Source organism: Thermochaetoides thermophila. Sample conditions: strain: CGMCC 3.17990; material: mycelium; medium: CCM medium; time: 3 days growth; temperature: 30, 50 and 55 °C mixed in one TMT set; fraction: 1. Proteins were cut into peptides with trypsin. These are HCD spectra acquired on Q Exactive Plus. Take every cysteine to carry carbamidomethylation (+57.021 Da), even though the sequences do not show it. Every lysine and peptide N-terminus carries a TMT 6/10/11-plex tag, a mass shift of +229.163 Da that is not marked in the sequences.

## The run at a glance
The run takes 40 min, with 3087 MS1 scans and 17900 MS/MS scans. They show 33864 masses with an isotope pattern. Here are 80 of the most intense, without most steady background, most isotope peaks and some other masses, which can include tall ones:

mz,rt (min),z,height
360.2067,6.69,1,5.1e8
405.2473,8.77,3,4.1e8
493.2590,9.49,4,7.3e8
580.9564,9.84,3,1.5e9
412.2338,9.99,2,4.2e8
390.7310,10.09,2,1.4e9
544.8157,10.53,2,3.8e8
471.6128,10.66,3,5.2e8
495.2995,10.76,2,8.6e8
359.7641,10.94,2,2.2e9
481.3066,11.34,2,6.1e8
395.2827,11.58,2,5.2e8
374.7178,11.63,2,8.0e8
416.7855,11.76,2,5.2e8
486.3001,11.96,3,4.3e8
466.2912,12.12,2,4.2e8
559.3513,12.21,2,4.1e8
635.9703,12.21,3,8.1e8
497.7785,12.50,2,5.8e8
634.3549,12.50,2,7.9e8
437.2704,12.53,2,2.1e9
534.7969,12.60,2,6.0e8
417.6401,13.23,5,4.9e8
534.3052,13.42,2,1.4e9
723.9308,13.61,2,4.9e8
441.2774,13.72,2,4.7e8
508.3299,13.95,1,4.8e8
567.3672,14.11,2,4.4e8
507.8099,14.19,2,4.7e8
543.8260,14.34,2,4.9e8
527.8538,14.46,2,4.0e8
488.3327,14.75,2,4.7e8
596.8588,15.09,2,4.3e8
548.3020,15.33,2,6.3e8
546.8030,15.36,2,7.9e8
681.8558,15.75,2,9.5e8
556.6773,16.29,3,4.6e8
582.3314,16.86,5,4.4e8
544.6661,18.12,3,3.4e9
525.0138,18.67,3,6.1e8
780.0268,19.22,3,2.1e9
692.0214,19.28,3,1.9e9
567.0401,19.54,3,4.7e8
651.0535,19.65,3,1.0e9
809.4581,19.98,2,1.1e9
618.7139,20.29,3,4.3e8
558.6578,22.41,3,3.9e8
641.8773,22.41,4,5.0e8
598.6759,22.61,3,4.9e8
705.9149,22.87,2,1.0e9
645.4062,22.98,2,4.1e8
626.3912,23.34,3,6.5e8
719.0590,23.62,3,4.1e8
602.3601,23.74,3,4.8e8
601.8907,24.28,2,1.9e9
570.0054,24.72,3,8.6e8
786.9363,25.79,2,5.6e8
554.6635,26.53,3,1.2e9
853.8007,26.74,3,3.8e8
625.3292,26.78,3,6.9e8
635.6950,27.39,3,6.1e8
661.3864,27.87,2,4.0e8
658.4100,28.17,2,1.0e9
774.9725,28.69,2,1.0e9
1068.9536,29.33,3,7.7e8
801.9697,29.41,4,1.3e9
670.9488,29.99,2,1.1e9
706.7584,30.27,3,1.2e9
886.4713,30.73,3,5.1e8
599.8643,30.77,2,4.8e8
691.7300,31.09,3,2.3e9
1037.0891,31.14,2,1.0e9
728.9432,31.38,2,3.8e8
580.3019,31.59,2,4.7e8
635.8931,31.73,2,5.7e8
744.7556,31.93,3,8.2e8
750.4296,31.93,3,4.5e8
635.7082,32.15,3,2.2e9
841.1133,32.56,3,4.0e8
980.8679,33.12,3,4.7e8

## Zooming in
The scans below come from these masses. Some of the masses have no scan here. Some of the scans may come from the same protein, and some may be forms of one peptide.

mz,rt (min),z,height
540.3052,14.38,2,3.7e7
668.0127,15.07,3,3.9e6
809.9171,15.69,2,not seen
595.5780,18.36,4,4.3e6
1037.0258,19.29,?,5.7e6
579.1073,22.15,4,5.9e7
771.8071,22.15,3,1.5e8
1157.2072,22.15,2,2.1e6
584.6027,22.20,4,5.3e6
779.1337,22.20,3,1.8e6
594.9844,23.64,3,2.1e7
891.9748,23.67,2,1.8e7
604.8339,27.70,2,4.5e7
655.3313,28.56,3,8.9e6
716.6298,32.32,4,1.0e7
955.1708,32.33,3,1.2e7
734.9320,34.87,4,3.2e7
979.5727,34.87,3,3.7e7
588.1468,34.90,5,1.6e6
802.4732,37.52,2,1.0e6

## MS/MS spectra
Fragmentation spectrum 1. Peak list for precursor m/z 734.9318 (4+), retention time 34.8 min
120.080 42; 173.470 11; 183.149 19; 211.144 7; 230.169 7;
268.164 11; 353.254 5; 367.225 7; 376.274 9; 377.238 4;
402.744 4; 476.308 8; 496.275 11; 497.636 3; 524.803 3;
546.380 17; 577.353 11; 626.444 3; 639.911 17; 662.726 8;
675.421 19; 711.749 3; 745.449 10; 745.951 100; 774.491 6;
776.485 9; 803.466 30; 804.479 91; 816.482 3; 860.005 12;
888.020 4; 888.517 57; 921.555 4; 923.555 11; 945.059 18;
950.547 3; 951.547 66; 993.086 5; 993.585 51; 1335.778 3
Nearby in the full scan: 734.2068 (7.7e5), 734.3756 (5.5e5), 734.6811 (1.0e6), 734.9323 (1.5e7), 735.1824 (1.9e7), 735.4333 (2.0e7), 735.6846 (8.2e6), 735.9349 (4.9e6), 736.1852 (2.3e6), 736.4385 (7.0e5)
Peak assignments: 376.274 (y1), 546.380 (y3), 675.421 (y4), 774.491 (y5), 921.555 (y6), 639.911 (y7²⁺), 745.951 (y9²⁺), 497.636 (y9³⁺), 803.466 (y10²⁺), 860.005 (y11²⁺), 888.517 (y12²⁺), 945.059 (y13²⁺), 993.585 (y14²⁺), 662.726 (y14³⁺), 711.749 (y15³⁺), 377.238 (b1), 476.308 (b2), 577.353 (b3), 804.479 (b6), 951.547 (b7), 776.485 (a6), 923.555 (a7), 183.149 (internal PI-CO), 211.144 (internal PI), 268.164 (internal PIG), 496.275 (internal PIGID), 816.482 (internal PDKFV), 120.080 (Imm-F), 230.169 (cleaved tag)
Top candidate: FVTVGAFPIGIDPDKFVEGLK
Est. probability: 0.99

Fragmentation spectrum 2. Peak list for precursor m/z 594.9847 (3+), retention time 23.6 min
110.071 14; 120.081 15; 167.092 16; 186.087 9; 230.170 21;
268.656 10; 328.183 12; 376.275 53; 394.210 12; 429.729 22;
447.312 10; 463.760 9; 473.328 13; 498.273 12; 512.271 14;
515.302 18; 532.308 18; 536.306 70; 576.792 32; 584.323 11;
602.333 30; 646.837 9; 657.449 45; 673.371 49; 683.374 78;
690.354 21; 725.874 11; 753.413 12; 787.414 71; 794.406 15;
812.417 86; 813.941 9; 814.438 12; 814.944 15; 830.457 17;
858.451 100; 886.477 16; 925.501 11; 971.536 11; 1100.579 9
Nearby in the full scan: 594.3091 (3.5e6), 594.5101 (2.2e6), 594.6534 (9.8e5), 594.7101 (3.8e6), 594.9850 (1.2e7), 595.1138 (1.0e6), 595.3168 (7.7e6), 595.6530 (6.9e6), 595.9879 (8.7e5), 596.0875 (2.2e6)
Peak assignments: 376.275 (y1), 536.306 (y2), 268.656 (y2²⁺), 683.374 (y3), 812.417 (y4), 925.501 (y5), 515.302 (b3), 602.333 (b4), 673.371 (b5), 787.414 (b6), 858.451 (b7), 971.536 (b8), 1100.579 (b9), 794.406 (y4-H2O), 584.323 (b4-H2O), 830.457 (a7), 186.087 (internal AN), 120.081 (Imm-F), 230.170 (cleaved tag)
Top candidate: GLDSANAIEFCK
Est. probability: 0.99

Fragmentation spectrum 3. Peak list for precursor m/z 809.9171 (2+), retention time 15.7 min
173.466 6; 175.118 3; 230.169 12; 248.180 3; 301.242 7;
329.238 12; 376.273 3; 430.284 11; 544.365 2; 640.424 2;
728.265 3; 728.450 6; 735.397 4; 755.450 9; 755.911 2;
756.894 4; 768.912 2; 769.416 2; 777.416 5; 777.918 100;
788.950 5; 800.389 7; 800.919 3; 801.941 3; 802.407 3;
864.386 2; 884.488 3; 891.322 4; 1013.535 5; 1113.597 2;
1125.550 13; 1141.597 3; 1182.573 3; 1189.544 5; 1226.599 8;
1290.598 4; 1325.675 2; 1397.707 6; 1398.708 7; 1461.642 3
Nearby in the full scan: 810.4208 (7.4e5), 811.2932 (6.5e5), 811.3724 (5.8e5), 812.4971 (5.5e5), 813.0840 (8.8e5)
Peak assignments: 175.118 (y1), 864.386 (y7), 1189.544 (y10), 1290.598 (y11), 329.238 (b1), 430.284 (b2), 640.424 (b4), 755.450 (b5), 884.488 (b6), 1013.535 (b7), 1141.597 (b8), 800.389 (y7-CH4SO), 1125.550 (y10-CH4SO), 1226.599 (y11-CH4SO), 301.242 (a1), 1113.597 (a8), 777.918 (precursor-CH4SO²⁺), 800.919 (precursor-H2O²⁺), 230.169 (cleaved tag)
Top candidate: VTPIDEEQM(ox)VGR
Est. probability: 0.99

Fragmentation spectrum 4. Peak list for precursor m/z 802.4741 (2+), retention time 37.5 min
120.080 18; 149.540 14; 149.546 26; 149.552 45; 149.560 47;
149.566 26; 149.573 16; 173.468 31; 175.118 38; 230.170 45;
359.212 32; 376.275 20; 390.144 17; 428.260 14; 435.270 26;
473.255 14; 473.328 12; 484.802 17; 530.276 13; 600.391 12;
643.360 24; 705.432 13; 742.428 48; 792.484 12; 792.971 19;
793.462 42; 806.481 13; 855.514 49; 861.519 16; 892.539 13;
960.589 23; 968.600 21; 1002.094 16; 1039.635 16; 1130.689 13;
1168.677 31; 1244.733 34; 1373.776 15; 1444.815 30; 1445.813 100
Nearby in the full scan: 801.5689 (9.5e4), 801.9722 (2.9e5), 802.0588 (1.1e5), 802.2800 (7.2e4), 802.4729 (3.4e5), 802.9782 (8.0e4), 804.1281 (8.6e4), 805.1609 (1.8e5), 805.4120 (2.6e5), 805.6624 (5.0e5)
Peak assignments: 175.118 (y1), 435.270 (y3), 861.519 (y7), 960.589 (y8), 1130.689 (y10), 1244.733 (y11), 359.212 (b1), 473.255 (b2), 530.276 (b3), 643.360 (b4), 742.428 (b5), 855.514 (b6), 968.600 (b7), 1039.635 (b8), 1168.677 (b9), 792.971 (precursor-H2O²⁺), 793.462 (precursor-NH3²⁺), 120.080 (Imm-F), 230.170 (cleaved tag)
Top candidate: ENGLVLLAELFR selected as M+1
Est. probability: 0.99

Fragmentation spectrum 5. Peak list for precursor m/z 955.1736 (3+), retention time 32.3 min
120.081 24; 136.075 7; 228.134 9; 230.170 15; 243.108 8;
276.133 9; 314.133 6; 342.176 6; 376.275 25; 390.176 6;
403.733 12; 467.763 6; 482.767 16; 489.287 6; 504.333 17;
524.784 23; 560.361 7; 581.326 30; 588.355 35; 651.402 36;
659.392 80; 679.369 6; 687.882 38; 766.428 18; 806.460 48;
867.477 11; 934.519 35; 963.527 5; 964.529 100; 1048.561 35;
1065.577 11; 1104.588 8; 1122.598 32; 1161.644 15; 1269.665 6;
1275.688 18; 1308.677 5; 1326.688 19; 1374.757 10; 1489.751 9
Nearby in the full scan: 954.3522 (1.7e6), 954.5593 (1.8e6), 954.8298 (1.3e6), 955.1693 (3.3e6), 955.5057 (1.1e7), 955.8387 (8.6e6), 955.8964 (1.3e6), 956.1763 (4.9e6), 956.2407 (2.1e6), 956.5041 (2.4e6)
Peak assignments: 376.275 (y1), 504.333 (y2), 651.402 (y3), 766.428 (y4), 867.477 (y5), 964.529 (y6), 482.767 (y6²⁺), 1065.577 (y7), 1122.598 (y8), 1269.665 (y9), 1326.688 (y10), 1489.751 (y11), 489.287 (b3), 588.355 (b4), 659.392 (b5), 806.460 (b6), 934.519 (b7), 1048.561 (b8), 1161.644 (b9), 1275.688 (b10), 1374.757 (b11), 524.784 (y7-NH3²⁺), 1104.588 (y8-H2O), 1308.677 (y10-H2O), 560.361 (a4), 228.134 (internal NL), 243.108 (internal QN), 276.133 (internal FQ), 314.133 (internal PTD), 342.176 (internal NLN), 390.176 (internal FQN), 120.081 (Imm-F), 136.075 (Imm-Y), 230.170 (cleaved tag)
Top candidate: TTGVAFQNLNVYGFGTPTDFQK
Est. probability: 0.99

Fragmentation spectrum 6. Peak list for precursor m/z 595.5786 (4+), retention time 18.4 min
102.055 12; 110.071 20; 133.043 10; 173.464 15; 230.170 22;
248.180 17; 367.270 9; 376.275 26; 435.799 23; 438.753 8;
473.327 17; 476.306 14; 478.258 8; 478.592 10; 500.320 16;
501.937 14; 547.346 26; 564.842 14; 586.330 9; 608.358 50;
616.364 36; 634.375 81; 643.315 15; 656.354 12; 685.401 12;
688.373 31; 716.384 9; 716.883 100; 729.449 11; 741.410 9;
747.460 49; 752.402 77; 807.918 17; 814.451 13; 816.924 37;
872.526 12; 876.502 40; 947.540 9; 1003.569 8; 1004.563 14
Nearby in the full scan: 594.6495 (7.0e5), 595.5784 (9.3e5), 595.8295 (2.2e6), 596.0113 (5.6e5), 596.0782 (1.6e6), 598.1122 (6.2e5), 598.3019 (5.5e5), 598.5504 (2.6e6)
Peak assignments: 376.275 (y1), 367.270 (y2²⁺), 435.799 (y3²⁺), 500.320 (y4²⁺), 564.842 (y5²⁺), 608.358 (y6²⁺), 688.373 (y7²⁺), 716.883 (y8²⁺), 478.258 (y8³⁺), 752.402 (y9²⁺), 501.937 (y9³⁺), 816.924 (y10²⁺), 476.306 (b2), 547.346 (b3), 634.375 (b4), 747.460 (b5), 876.502 (b6), 947.540 (b7), 1004.563 (b8), 807.918 (y10-H2O²⁺), 616.364 (b4-H2O), 729.449 (b5-H2O), 102.055 (Imm-E), 110.071 (Imm-H), 133.043 (Imm-C(cam)), 230.170 (cleaved tag), 478.592 (y8³⁺+i)
Top candidate: FVASLEAGCSEEHKK
Est. probability: 0.99

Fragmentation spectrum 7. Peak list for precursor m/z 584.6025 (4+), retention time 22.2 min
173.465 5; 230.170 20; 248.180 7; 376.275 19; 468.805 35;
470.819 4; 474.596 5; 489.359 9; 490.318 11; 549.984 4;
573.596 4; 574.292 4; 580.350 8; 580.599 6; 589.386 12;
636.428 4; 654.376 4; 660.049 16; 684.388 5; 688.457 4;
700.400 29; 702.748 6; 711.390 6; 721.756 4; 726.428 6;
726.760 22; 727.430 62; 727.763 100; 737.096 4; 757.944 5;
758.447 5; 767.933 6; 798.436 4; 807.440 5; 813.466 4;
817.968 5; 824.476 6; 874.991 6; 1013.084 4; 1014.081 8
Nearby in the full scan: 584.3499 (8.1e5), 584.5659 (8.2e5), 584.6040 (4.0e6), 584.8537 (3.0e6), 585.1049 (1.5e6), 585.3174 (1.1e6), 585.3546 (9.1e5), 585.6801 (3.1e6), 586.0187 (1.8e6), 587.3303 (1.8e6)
Peak assignments: 376.275 (y1), 490.318 (y2), 589.386 (y3), 688.457 (y4), 684.388 (y10²⁺), 817.968 (y13²⁺), 874.991 (y15²⁺), 711.390 (b10²⁺), 767.933 (b11²⁺), 824.476 (b12²⁺), 580.350 (precursor-NH3⁴⁺), 230.170 (cleaved tag), 580.599 (precursor-NH3⁴⁺+i)
Top candidate: KGGPGITQSDLLVVNK plus a sodium ion in place of a proton (+21.982 Da), site not determined
Est. probability: 0.90

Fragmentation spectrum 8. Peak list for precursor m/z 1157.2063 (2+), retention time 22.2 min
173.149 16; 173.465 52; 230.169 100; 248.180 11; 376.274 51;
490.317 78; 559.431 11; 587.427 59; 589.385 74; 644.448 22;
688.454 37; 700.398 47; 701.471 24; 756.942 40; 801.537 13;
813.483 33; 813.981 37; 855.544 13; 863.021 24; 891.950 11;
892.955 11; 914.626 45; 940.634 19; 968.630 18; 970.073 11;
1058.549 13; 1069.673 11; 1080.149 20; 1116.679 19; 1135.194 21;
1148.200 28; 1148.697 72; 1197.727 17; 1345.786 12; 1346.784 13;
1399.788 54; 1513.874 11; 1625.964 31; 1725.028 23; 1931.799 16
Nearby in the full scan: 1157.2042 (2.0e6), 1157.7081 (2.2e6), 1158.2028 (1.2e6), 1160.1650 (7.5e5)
Compared with scan 7, this peptide measures about 21.98 Da lighter. Shared peaks include that scan's y1, y2, y3 and y4. Shifted by that mass, divided by the ion's charge: that scan's b10²⁺ to 700.398, b11²⁺ to 756.942, b12²⁺ to 813.483.
Peak assignments: 376.274 (y1), 490.317 (y2), 589.385 (y3), 688.454 (y4), 801.537 (y5), 914.626 (y6), 1116.679 (y8), 1345.786 (y10), 587.427 (b1), 644.448 (b2), 701.471 (b3), 855.544 (b5), 968.630 (b6), 1069.673 (b7), 1197.727 (b8), 1399.788 (b10), 700.398 (b10²⁺), 756.942 (b11²⁺), 1625.964 (b12), 813.483 (b12²⁺), 1725.028 (b13), 863.021 (b13²⁺), 559.431 (a1), 940.634 (a6), 1148.200 (precursor-H2O²⁺), 1148.697 (precursor-NH3²⁺), 230.169 (cleaved tag), 813.981 (b12²⁺+i), 1346.784 (y10+i)
Top candidate: KGGPGITQSDLLVVNK
Est. probability: 0.99

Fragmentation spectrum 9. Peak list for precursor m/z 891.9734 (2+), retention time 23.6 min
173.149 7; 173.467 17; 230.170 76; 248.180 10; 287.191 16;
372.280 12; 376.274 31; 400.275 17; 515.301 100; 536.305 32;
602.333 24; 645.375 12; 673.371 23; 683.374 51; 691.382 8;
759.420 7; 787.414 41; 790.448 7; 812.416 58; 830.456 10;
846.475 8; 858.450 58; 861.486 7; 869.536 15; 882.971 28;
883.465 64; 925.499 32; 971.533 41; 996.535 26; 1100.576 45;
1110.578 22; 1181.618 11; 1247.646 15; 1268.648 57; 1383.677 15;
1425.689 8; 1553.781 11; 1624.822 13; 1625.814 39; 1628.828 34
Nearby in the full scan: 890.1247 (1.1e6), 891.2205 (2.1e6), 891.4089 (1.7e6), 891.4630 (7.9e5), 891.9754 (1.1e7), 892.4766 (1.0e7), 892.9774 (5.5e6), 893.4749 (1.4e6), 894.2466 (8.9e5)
The same neutral mass as scan 2, in a different charge state and at about the same time. Recurring here: scan 2's b7, b8, b9, y1, y2, y3, y4 and y5.
Peak assignments: 376.274 (y1), 536.305 (y2), 683.374 (y3), 812.416 (y4), 925.499 (y5), 996.535 (y6), 1110.578 (y7), 1181.618 (y8), 1268.648 (y9), 1383.677 (y10), 287.191 (b1), 400.275 (b2), 515.301 (b3), 602.333 (b4), 673.371 (b5), 787.414 (b6), 858.450 (b7), 971.533 (b8), 1100.576 (b9), 1247.646 (b10), 372.280 (a2), 645.375 (a5), 759.420 (a6), 830.456 (a7), 882.971 (precursor-H2O²⁺), 883.465 (precursor-NH3²⁺), 230.170 (cleaved tag)
Top candidate: GLDSANAIEFCK
Est. probability: 0.99

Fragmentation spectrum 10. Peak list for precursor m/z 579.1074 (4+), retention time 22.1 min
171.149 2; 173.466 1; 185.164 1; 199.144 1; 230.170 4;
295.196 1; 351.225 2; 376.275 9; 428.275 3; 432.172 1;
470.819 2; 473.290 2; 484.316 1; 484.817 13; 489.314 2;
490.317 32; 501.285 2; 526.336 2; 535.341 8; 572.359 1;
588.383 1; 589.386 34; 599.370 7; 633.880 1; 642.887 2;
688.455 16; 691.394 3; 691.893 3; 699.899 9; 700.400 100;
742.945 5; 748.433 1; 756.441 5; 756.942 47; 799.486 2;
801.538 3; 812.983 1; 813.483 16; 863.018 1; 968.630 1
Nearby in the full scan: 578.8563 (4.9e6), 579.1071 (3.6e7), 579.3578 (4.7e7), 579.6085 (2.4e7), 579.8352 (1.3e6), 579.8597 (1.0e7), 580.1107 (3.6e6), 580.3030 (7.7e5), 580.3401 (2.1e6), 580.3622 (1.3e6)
Same neutral mass as scan 8, in a different charge state and at about the same time. The peaks in common include scan 8's b11²⁺, b12²⁺, b13²⁺, y1, y2, y3, y4 and y5.
Peak assignments: 376.275 (y1), 490.317 (y2), 589.386 (y3), 295.196 (y3²⁺), 688.455 (y4), 801.538 (y5), 428.275 (b5²⁺), 968.630 (b6), 484.817 (b6²⁺), 535.341 (b7²⁺), 599.370 (b8²⁺), 642.887 (b9²⁺), 700.400 (b10²⁺), 756.942 (b11²⁺), 813.483 (b12²⁺), 863.018 (b13²⁺), 473.290 (y2-NH3), 572.359 (y3-NH3), 526.336 (b7-H2O²⁺), 633.880 (b9-H2O²⁺), 691.394 (b10-H2O²⁺), 691.893 (b10-NH3²⁺), 748.433 (b11-NH3²⁺), 171.149 (internal VV-CO), 199.144 (internal VV), 432.172 (internal TQSD), 230.170 (cleaved tag)
Top candidate: KGGPGITQSDLLVVNK
Est. probability: 0.99

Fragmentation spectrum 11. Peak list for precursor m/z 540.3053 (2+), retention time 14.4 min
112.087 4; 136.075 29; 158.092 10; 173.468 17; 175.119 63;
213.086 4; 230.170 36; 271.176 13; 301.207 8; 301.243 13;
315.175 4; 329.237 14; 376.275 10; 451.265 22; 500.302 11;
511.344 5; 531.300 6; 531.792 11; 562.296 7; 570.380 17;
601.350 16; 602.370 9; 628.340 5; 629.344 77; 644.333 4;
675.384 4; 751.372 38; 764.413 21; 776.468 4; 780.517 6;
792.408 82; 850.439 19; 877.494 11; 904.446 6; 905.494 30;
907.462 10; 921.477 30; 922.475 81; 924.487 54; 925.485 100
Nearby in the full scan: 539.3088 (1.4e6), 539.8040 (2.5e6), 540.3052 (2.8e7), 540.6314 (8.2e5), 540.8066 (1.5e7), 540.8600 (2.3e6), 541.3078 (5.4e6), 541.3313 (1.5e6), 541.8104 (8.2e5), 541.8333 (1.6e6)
Peak assignments: 175.119 (y1), 451.265 (y3), 751.372 (y6), 329.237 (b1), 500.302 (b3), 629.344 (b4), 792.408 (b5), 905.494 (b6), 158.092 (y1-NH3), 271.176 (y2-NH3), 562.296 (y4-H2O), 301.243 (a1), 601.350 (a4), 764.413 (a5), 877.494 (a6), 531.300 (precursor-H2O²⁺), 531.792 (precursor-NH3²⁺), 112.087 (Imm-R-NH3), 136.075 (Imm-Y), 230.170 (cleaved tag)
Top candidate: VGNEYIR
Est. probability: 0.98

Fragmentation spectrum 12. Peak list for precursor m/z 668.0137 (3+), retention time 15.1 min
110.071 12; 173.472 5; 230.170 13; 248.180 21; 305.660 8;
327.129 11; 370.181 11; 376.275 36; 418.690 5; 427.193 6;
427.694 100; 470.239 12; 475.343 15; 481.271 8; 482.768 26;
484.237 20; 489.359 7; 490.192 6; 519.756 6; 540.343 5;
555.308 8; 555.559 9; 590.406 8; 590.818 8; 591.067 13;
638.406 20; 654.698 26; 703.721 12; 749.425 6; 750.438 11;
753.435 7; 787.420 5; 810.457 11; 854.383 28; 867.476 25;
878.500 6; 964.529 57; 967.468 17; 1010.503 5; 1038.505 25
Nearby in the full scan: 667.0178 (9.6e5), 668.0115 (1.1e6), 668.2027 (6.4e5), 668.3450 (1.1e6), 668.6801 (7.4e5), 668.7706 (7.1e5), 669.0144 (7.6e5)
Peak assignments: 376.275 (y1), 475.343 (y2), 638.406 (y3), 753.435 (y4), 810.457 (y5), 867.476 (y6), 964.529 (y7), 482.768 (y7²⁺), 481.271 (b3), 305.660 (b4²⁺), 370.181 (b5²⁺), 854.383 (b6), 427.694 (b6²⁺), 967.468 (b7), 484.237 (b7²⁺), 1038.505 (b8), 519.756 (b8²⁺), 418.690 (b6-H2O²⁺), 1010.503 (a8), 327.129 (internal PGGD), 490.192 (internal PGGDY), 110.071 (Imm-H), 230.170 (cleaved tag)
Top candidate: GGHEEDLAPGGDYVK
Est. probability: 0.99

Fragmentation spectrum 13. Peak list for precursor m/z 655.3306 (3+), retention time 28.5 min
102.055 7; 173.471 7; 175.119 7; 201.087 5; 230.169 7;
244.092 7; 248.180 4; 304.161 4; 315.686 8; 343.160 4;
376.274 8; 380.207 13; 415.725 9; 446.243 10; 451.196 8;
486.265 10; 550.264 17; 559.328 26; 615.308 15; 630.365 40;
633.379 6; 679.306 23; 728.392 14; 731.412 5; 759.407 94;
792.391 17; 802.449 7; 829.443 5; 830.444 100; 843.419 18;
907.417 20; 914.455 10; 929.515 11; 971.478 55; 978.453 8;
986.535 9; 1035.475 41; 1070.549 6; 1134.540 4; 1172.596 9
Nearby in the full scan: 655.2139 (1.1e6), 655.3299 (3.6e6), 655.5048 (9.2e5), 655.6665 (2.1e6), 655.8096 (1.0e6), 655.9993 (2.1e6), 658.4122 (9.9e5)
Peak assignments: 175.119 (y1), 304.161 (y2), 451.196 (y3), 550.264 (y4), 679.306 (y5), 792.391 (y6), 907.417 (y7), 978.453 (y8), 1035.475 (y9), 1134.540 (y10), 446.243 (b2), 559.328 (b3), 630.365 (b4), 759.407 (b5), 830.444 (b6), 929.515 (b7), 986.535 (b8), 1172.596 (b10), 486.265 (y4-CH4SO), 615.308 (y5-CH4SO), 728.392 (y6-CH4SO), 843.419 (y7-CH4SO), 914.455 (y8-CH4SO), 971.478 (y9-CH4SO), 1070.549 (y10-CH4SO), 731.412 (a5), 802.449 (a6), 201.087 (internal AE), 244.092 (internal GAD), 343.160 (internal VGAD), 102.055 (Imm-E), 230.169 (cleaved tag)
Top candidate: TDLAEAVGADLEVM(ox)ER
Est. probability: 0.99

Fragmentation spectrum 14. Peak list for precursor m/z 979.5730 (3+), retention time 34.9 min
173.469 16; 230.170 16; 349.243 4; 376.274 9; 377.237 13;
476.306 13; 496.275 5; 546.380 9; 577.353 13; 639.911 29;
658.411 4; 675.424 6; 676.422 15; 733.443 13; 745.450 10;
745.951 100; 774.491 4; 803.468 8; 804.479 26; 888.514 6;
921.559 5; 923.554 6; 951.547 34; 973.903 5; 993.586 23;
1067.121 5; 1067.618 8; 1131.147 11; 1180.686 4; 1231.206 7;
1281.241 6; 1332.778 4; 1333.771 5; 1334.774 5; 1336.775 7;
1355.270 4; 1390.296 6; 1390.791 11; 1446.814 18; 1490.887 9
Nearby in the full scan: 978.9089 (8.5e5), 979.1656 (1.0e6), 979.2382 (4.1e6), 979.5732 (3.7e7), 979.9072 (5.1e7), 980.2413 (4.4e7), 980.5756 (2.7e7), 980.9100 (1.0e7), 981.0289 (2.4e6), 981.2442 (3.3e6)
Same neutral mass as scan 1, in a different charge state and at about the same time. Shared peaks include that scan's y4, y5, y6, y7²⁺, y9²⁺, y10²⁺, y12²⁺ and y14²⁺.
Peak assignments: 376.274 (y1), 546.380 (y3), 675.424 (y4), 774.491 (y5), 921.559 (y6), 639.911 (y7²⁺), 1490.887 (y9), 745.951 (y9²⁺), 803.468 (y10²⁺), 888.514 (y12²⁺), 993.586 (y14²⁺), 1067.121 (y15²⁺), 1131.147 (y17²⁺), 1180.686 (y18²⁺), 1231.206 (y19²⁺), 377.237 (b1), 476.306 (b2), 577.353 (b3), 676.422 (b4), 733.443 (b5), 804.479 (b6), 951.547 (b7), 1446.814 (b12), 658.411 (b4-H2O), 349.243 (a1), 923.554 (a7), 973.903 (precursor-NH3³⁺), 496.275 (internal PIGID), 230.170 (cleaved tag), 1067.618 (y15²⁺+i)
Top candidate: FVTVGAFPIGIDPDKFVEGLK
Est. probability: 0.99

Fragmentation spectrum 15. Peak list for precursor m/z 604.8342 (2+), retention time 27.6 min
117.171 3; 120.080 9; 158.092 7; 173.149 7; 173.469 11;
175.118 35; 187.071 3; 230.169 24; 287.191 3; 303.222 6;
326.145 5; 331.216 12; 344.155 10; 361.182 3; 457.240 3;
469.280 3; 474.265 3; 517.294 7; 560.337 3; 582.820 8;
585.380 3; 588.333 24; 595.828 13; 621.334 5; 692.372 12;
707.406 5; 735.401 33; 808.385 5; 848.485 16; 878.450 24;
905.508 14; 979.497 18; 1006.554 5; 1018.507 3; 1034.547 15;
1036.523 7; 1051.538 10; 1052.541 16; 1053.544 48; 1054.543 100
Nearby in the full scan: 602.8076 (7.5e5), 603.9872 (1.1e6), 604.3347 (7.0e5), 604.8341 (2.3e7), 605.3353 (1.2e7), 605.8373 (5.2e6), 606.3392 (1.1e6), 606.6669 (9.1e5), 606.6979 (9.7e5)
Peak assignments: 175.118 (y1), 361.182 (y3), 474.265 (y4), 621.334 (y5), 692.372 (y6), 878.450 (y7), 331.216 (b1), 517.294 (b2), 588.333 (b3), 735.401 (b4), 848.485 (b5), 905.508 (b6), 1034.547 (b7), 158.092 (y1-NH3), 344.155 (y3-NH3), 457.240 (y4-NH3), 303.222 (a1), 560.337 (a3), 707.406 (a4), 1006.554 (a7), 595.828 (precursor-H2O²⁺), 187.071 (internal GE), 120.080 (Imm-F), 230.169 (cleaved tag)
Top candidate: TWAFLGER
Est. probability: 0.99

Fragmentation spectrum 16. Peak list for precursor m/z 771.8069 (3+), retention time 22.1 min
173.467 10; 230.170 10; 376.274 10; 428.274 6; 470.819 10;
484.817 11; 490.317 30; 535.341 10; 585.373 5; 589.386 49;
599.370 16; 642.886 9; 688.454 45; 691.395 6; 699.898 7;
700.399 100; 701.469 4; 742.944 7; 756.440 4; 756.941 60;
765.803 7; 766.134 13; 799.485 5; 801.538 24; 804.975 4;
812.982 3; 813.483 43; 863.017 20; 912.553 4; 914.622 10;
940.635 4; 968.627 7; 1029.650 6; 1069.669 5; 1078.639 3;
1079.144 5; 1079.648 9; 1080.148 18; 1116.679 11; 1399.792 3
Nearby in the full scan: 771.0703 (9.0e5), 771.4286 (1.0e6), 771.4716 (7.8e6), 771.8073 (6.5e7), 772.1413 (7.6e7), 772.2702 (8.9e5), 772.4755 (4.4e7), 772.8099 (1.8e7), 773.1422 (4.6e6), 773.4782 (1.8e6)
Same neutral mass as scan 8, in a different charge state and at about the same time. Shared peaks include that scan's b13²⁺, y1, y2, y3, y4, y5, y6 and y8.
Peak assignments: 376.274 (y1), 490.317 (y2), 589.386 (y3), 688.454 (y4), 801.538 (y5), 914.622 (y6), 1029.650 (y7), 1116.679 (y8), 701.469 (b3), 428.274 (b5²⁺), 968.627 (b6), 484.817 (b6²⁺), 1069.669 (b7), 535.341 (b7²⁺), 599.370 (b8²⁺), 642.886 (b9²⁺), 1399.792 (b10), 700.399 (b10²⁺), 756.941 (b11²⁺), 813.483 (b12²⁺), 863.017 (b13²⁺), 912.553 (b14²⁺), 691.395 (b10-H2O²⁺), 804.975 (b12-NH3²⁺), 940.635 (a6), 765.803 (precursor-H2O³⁺), 766.134 (precursor-NH3³⁺), 230.170 (cleaved tag)
Top candidate: KGGPGITQSDLLVVNK
Est. probability: 0.99

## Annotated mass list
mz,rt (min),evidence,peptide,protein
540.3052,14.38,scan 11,VGNEYIR,Putative ATP-binding cassette (ABC) transporter protein (G0S9N5)
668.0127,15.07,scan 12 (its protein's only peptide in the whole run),GGHEEDLAPGGDYVK,Spo7-like protein (G0S894) (rests on one peptide)
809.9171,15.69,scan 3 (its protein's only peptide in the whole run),VTPIDEEQM(ox)VGR,Large ribosomal subunit protein mL50 (G0S991) (rests on one peptide)
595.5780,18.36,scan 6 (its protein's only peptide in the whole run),FVASLEAGCSEEHKK,2-nitropropane dioxygenase-like protein (G0SGG5) (rests on one peptide)
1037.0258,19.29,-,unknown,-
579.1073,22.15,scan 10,KGGPGITQSDLLVVNK,Urease accessory protein ureG-like protein (G0RZ97)
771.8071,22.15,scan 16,KGGPGITQSDLLVVNK,Urease accessory protein ureG-like protein (G0RZ97)
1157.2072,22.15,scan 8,KGGPGITQSDLLVVNK,Urease accessory protein ureG-like protein (G0RZ97)
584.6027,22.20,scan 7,KGGPGITQSDLLVVNK with a sodium ion in place of a proton (+21.982 Da) (unlocalised),Urease accessory protein ureG-like protein (G0RZ97)
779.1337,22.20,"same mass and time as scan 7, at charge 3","KGGPGITQSDLLVVNK plus a sodium ion in place of a proton (+21.982 Da), site not determined",Urease accessory protein ureG-like protein (G0RZ97)
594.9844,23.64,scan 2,GLDSANAIEFCK,Putative ATP-binding cassette (ABC) transporter protein (G0S9N5)
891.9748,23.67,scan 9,GLDSANAIEFCK,Putative ATP-binding cassette (ABC) transporter protein (G0S9N5)
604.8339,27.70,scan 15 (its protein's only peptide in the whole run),TWAFLGER,Major facilitator superfamily (MFS) profile domain-containing protein (G0S2D4) (rests on one peptide)
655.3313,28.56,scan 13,TDLAEAVGADLEVM(ox)ER,Urease accessory protein ureG-like protein (G0RZ97)
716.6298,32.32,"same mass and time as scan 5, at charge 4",TTGVAFQNLNVYGFGTPTDFQK,Putative ATP-binding cassette (ABC) transporter protein (G0S9N5)
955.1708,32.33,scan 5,TTGVAFQNLNVYGFGTPTDFQK,Putative ATP-binding cassette (ABC) transporter protein (G0S9N5)
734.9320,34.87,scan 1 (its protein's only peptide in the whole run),FVTVGAFPIGIDPDKFVEGLK,Trehalose-6-phosphate synthase (G0S308) (rests on one peptide)
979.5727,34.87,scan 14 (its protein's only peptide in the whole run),FVTVGAFPIGIDPDKFVEGLK,Trehalose-6-phosphate synthase (G0S308) (rests on one peptide)
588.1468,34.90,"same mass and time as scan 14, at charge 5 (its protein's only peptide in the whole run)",FVTVGAFPIGIDPDKFVEGLK,Trehalose-6-phosphate synthase (G0S308) (rests on one peptide)
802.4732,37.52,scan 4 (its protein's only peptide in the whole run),ENGLVLLAELFR selected as M+1,Large ribosomal subunit protein mL50 (G0S991) (rests on one peptide)

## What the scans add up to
- Scans 2, 5, 9 and 11: 3 peptides of Putative ATP-binding cassette (ABC) transporter protein (CTHT_0046530, G0S9N5, Chaetomium thermophilum). These scans cover residues 168-189, 341-347 and 378-389 of its 1552 residues.
- Scans 3 and 4: 2 peptides of Large ribosomal subunit protein mL50 (CTHT_0044990, G0S991, Chaetomium thermophilum). These scans cover residues 370-381 and 1096-1107 of its 1139 residues.
- Scans 7, 8, 10, 13 and 16: 2 peptides of Urease accessory protein ureG-like protein (CTHT_0002190, G0RZ97, Chaetomium thermophilum). These scans cover residues 178-209 of its 269 residues.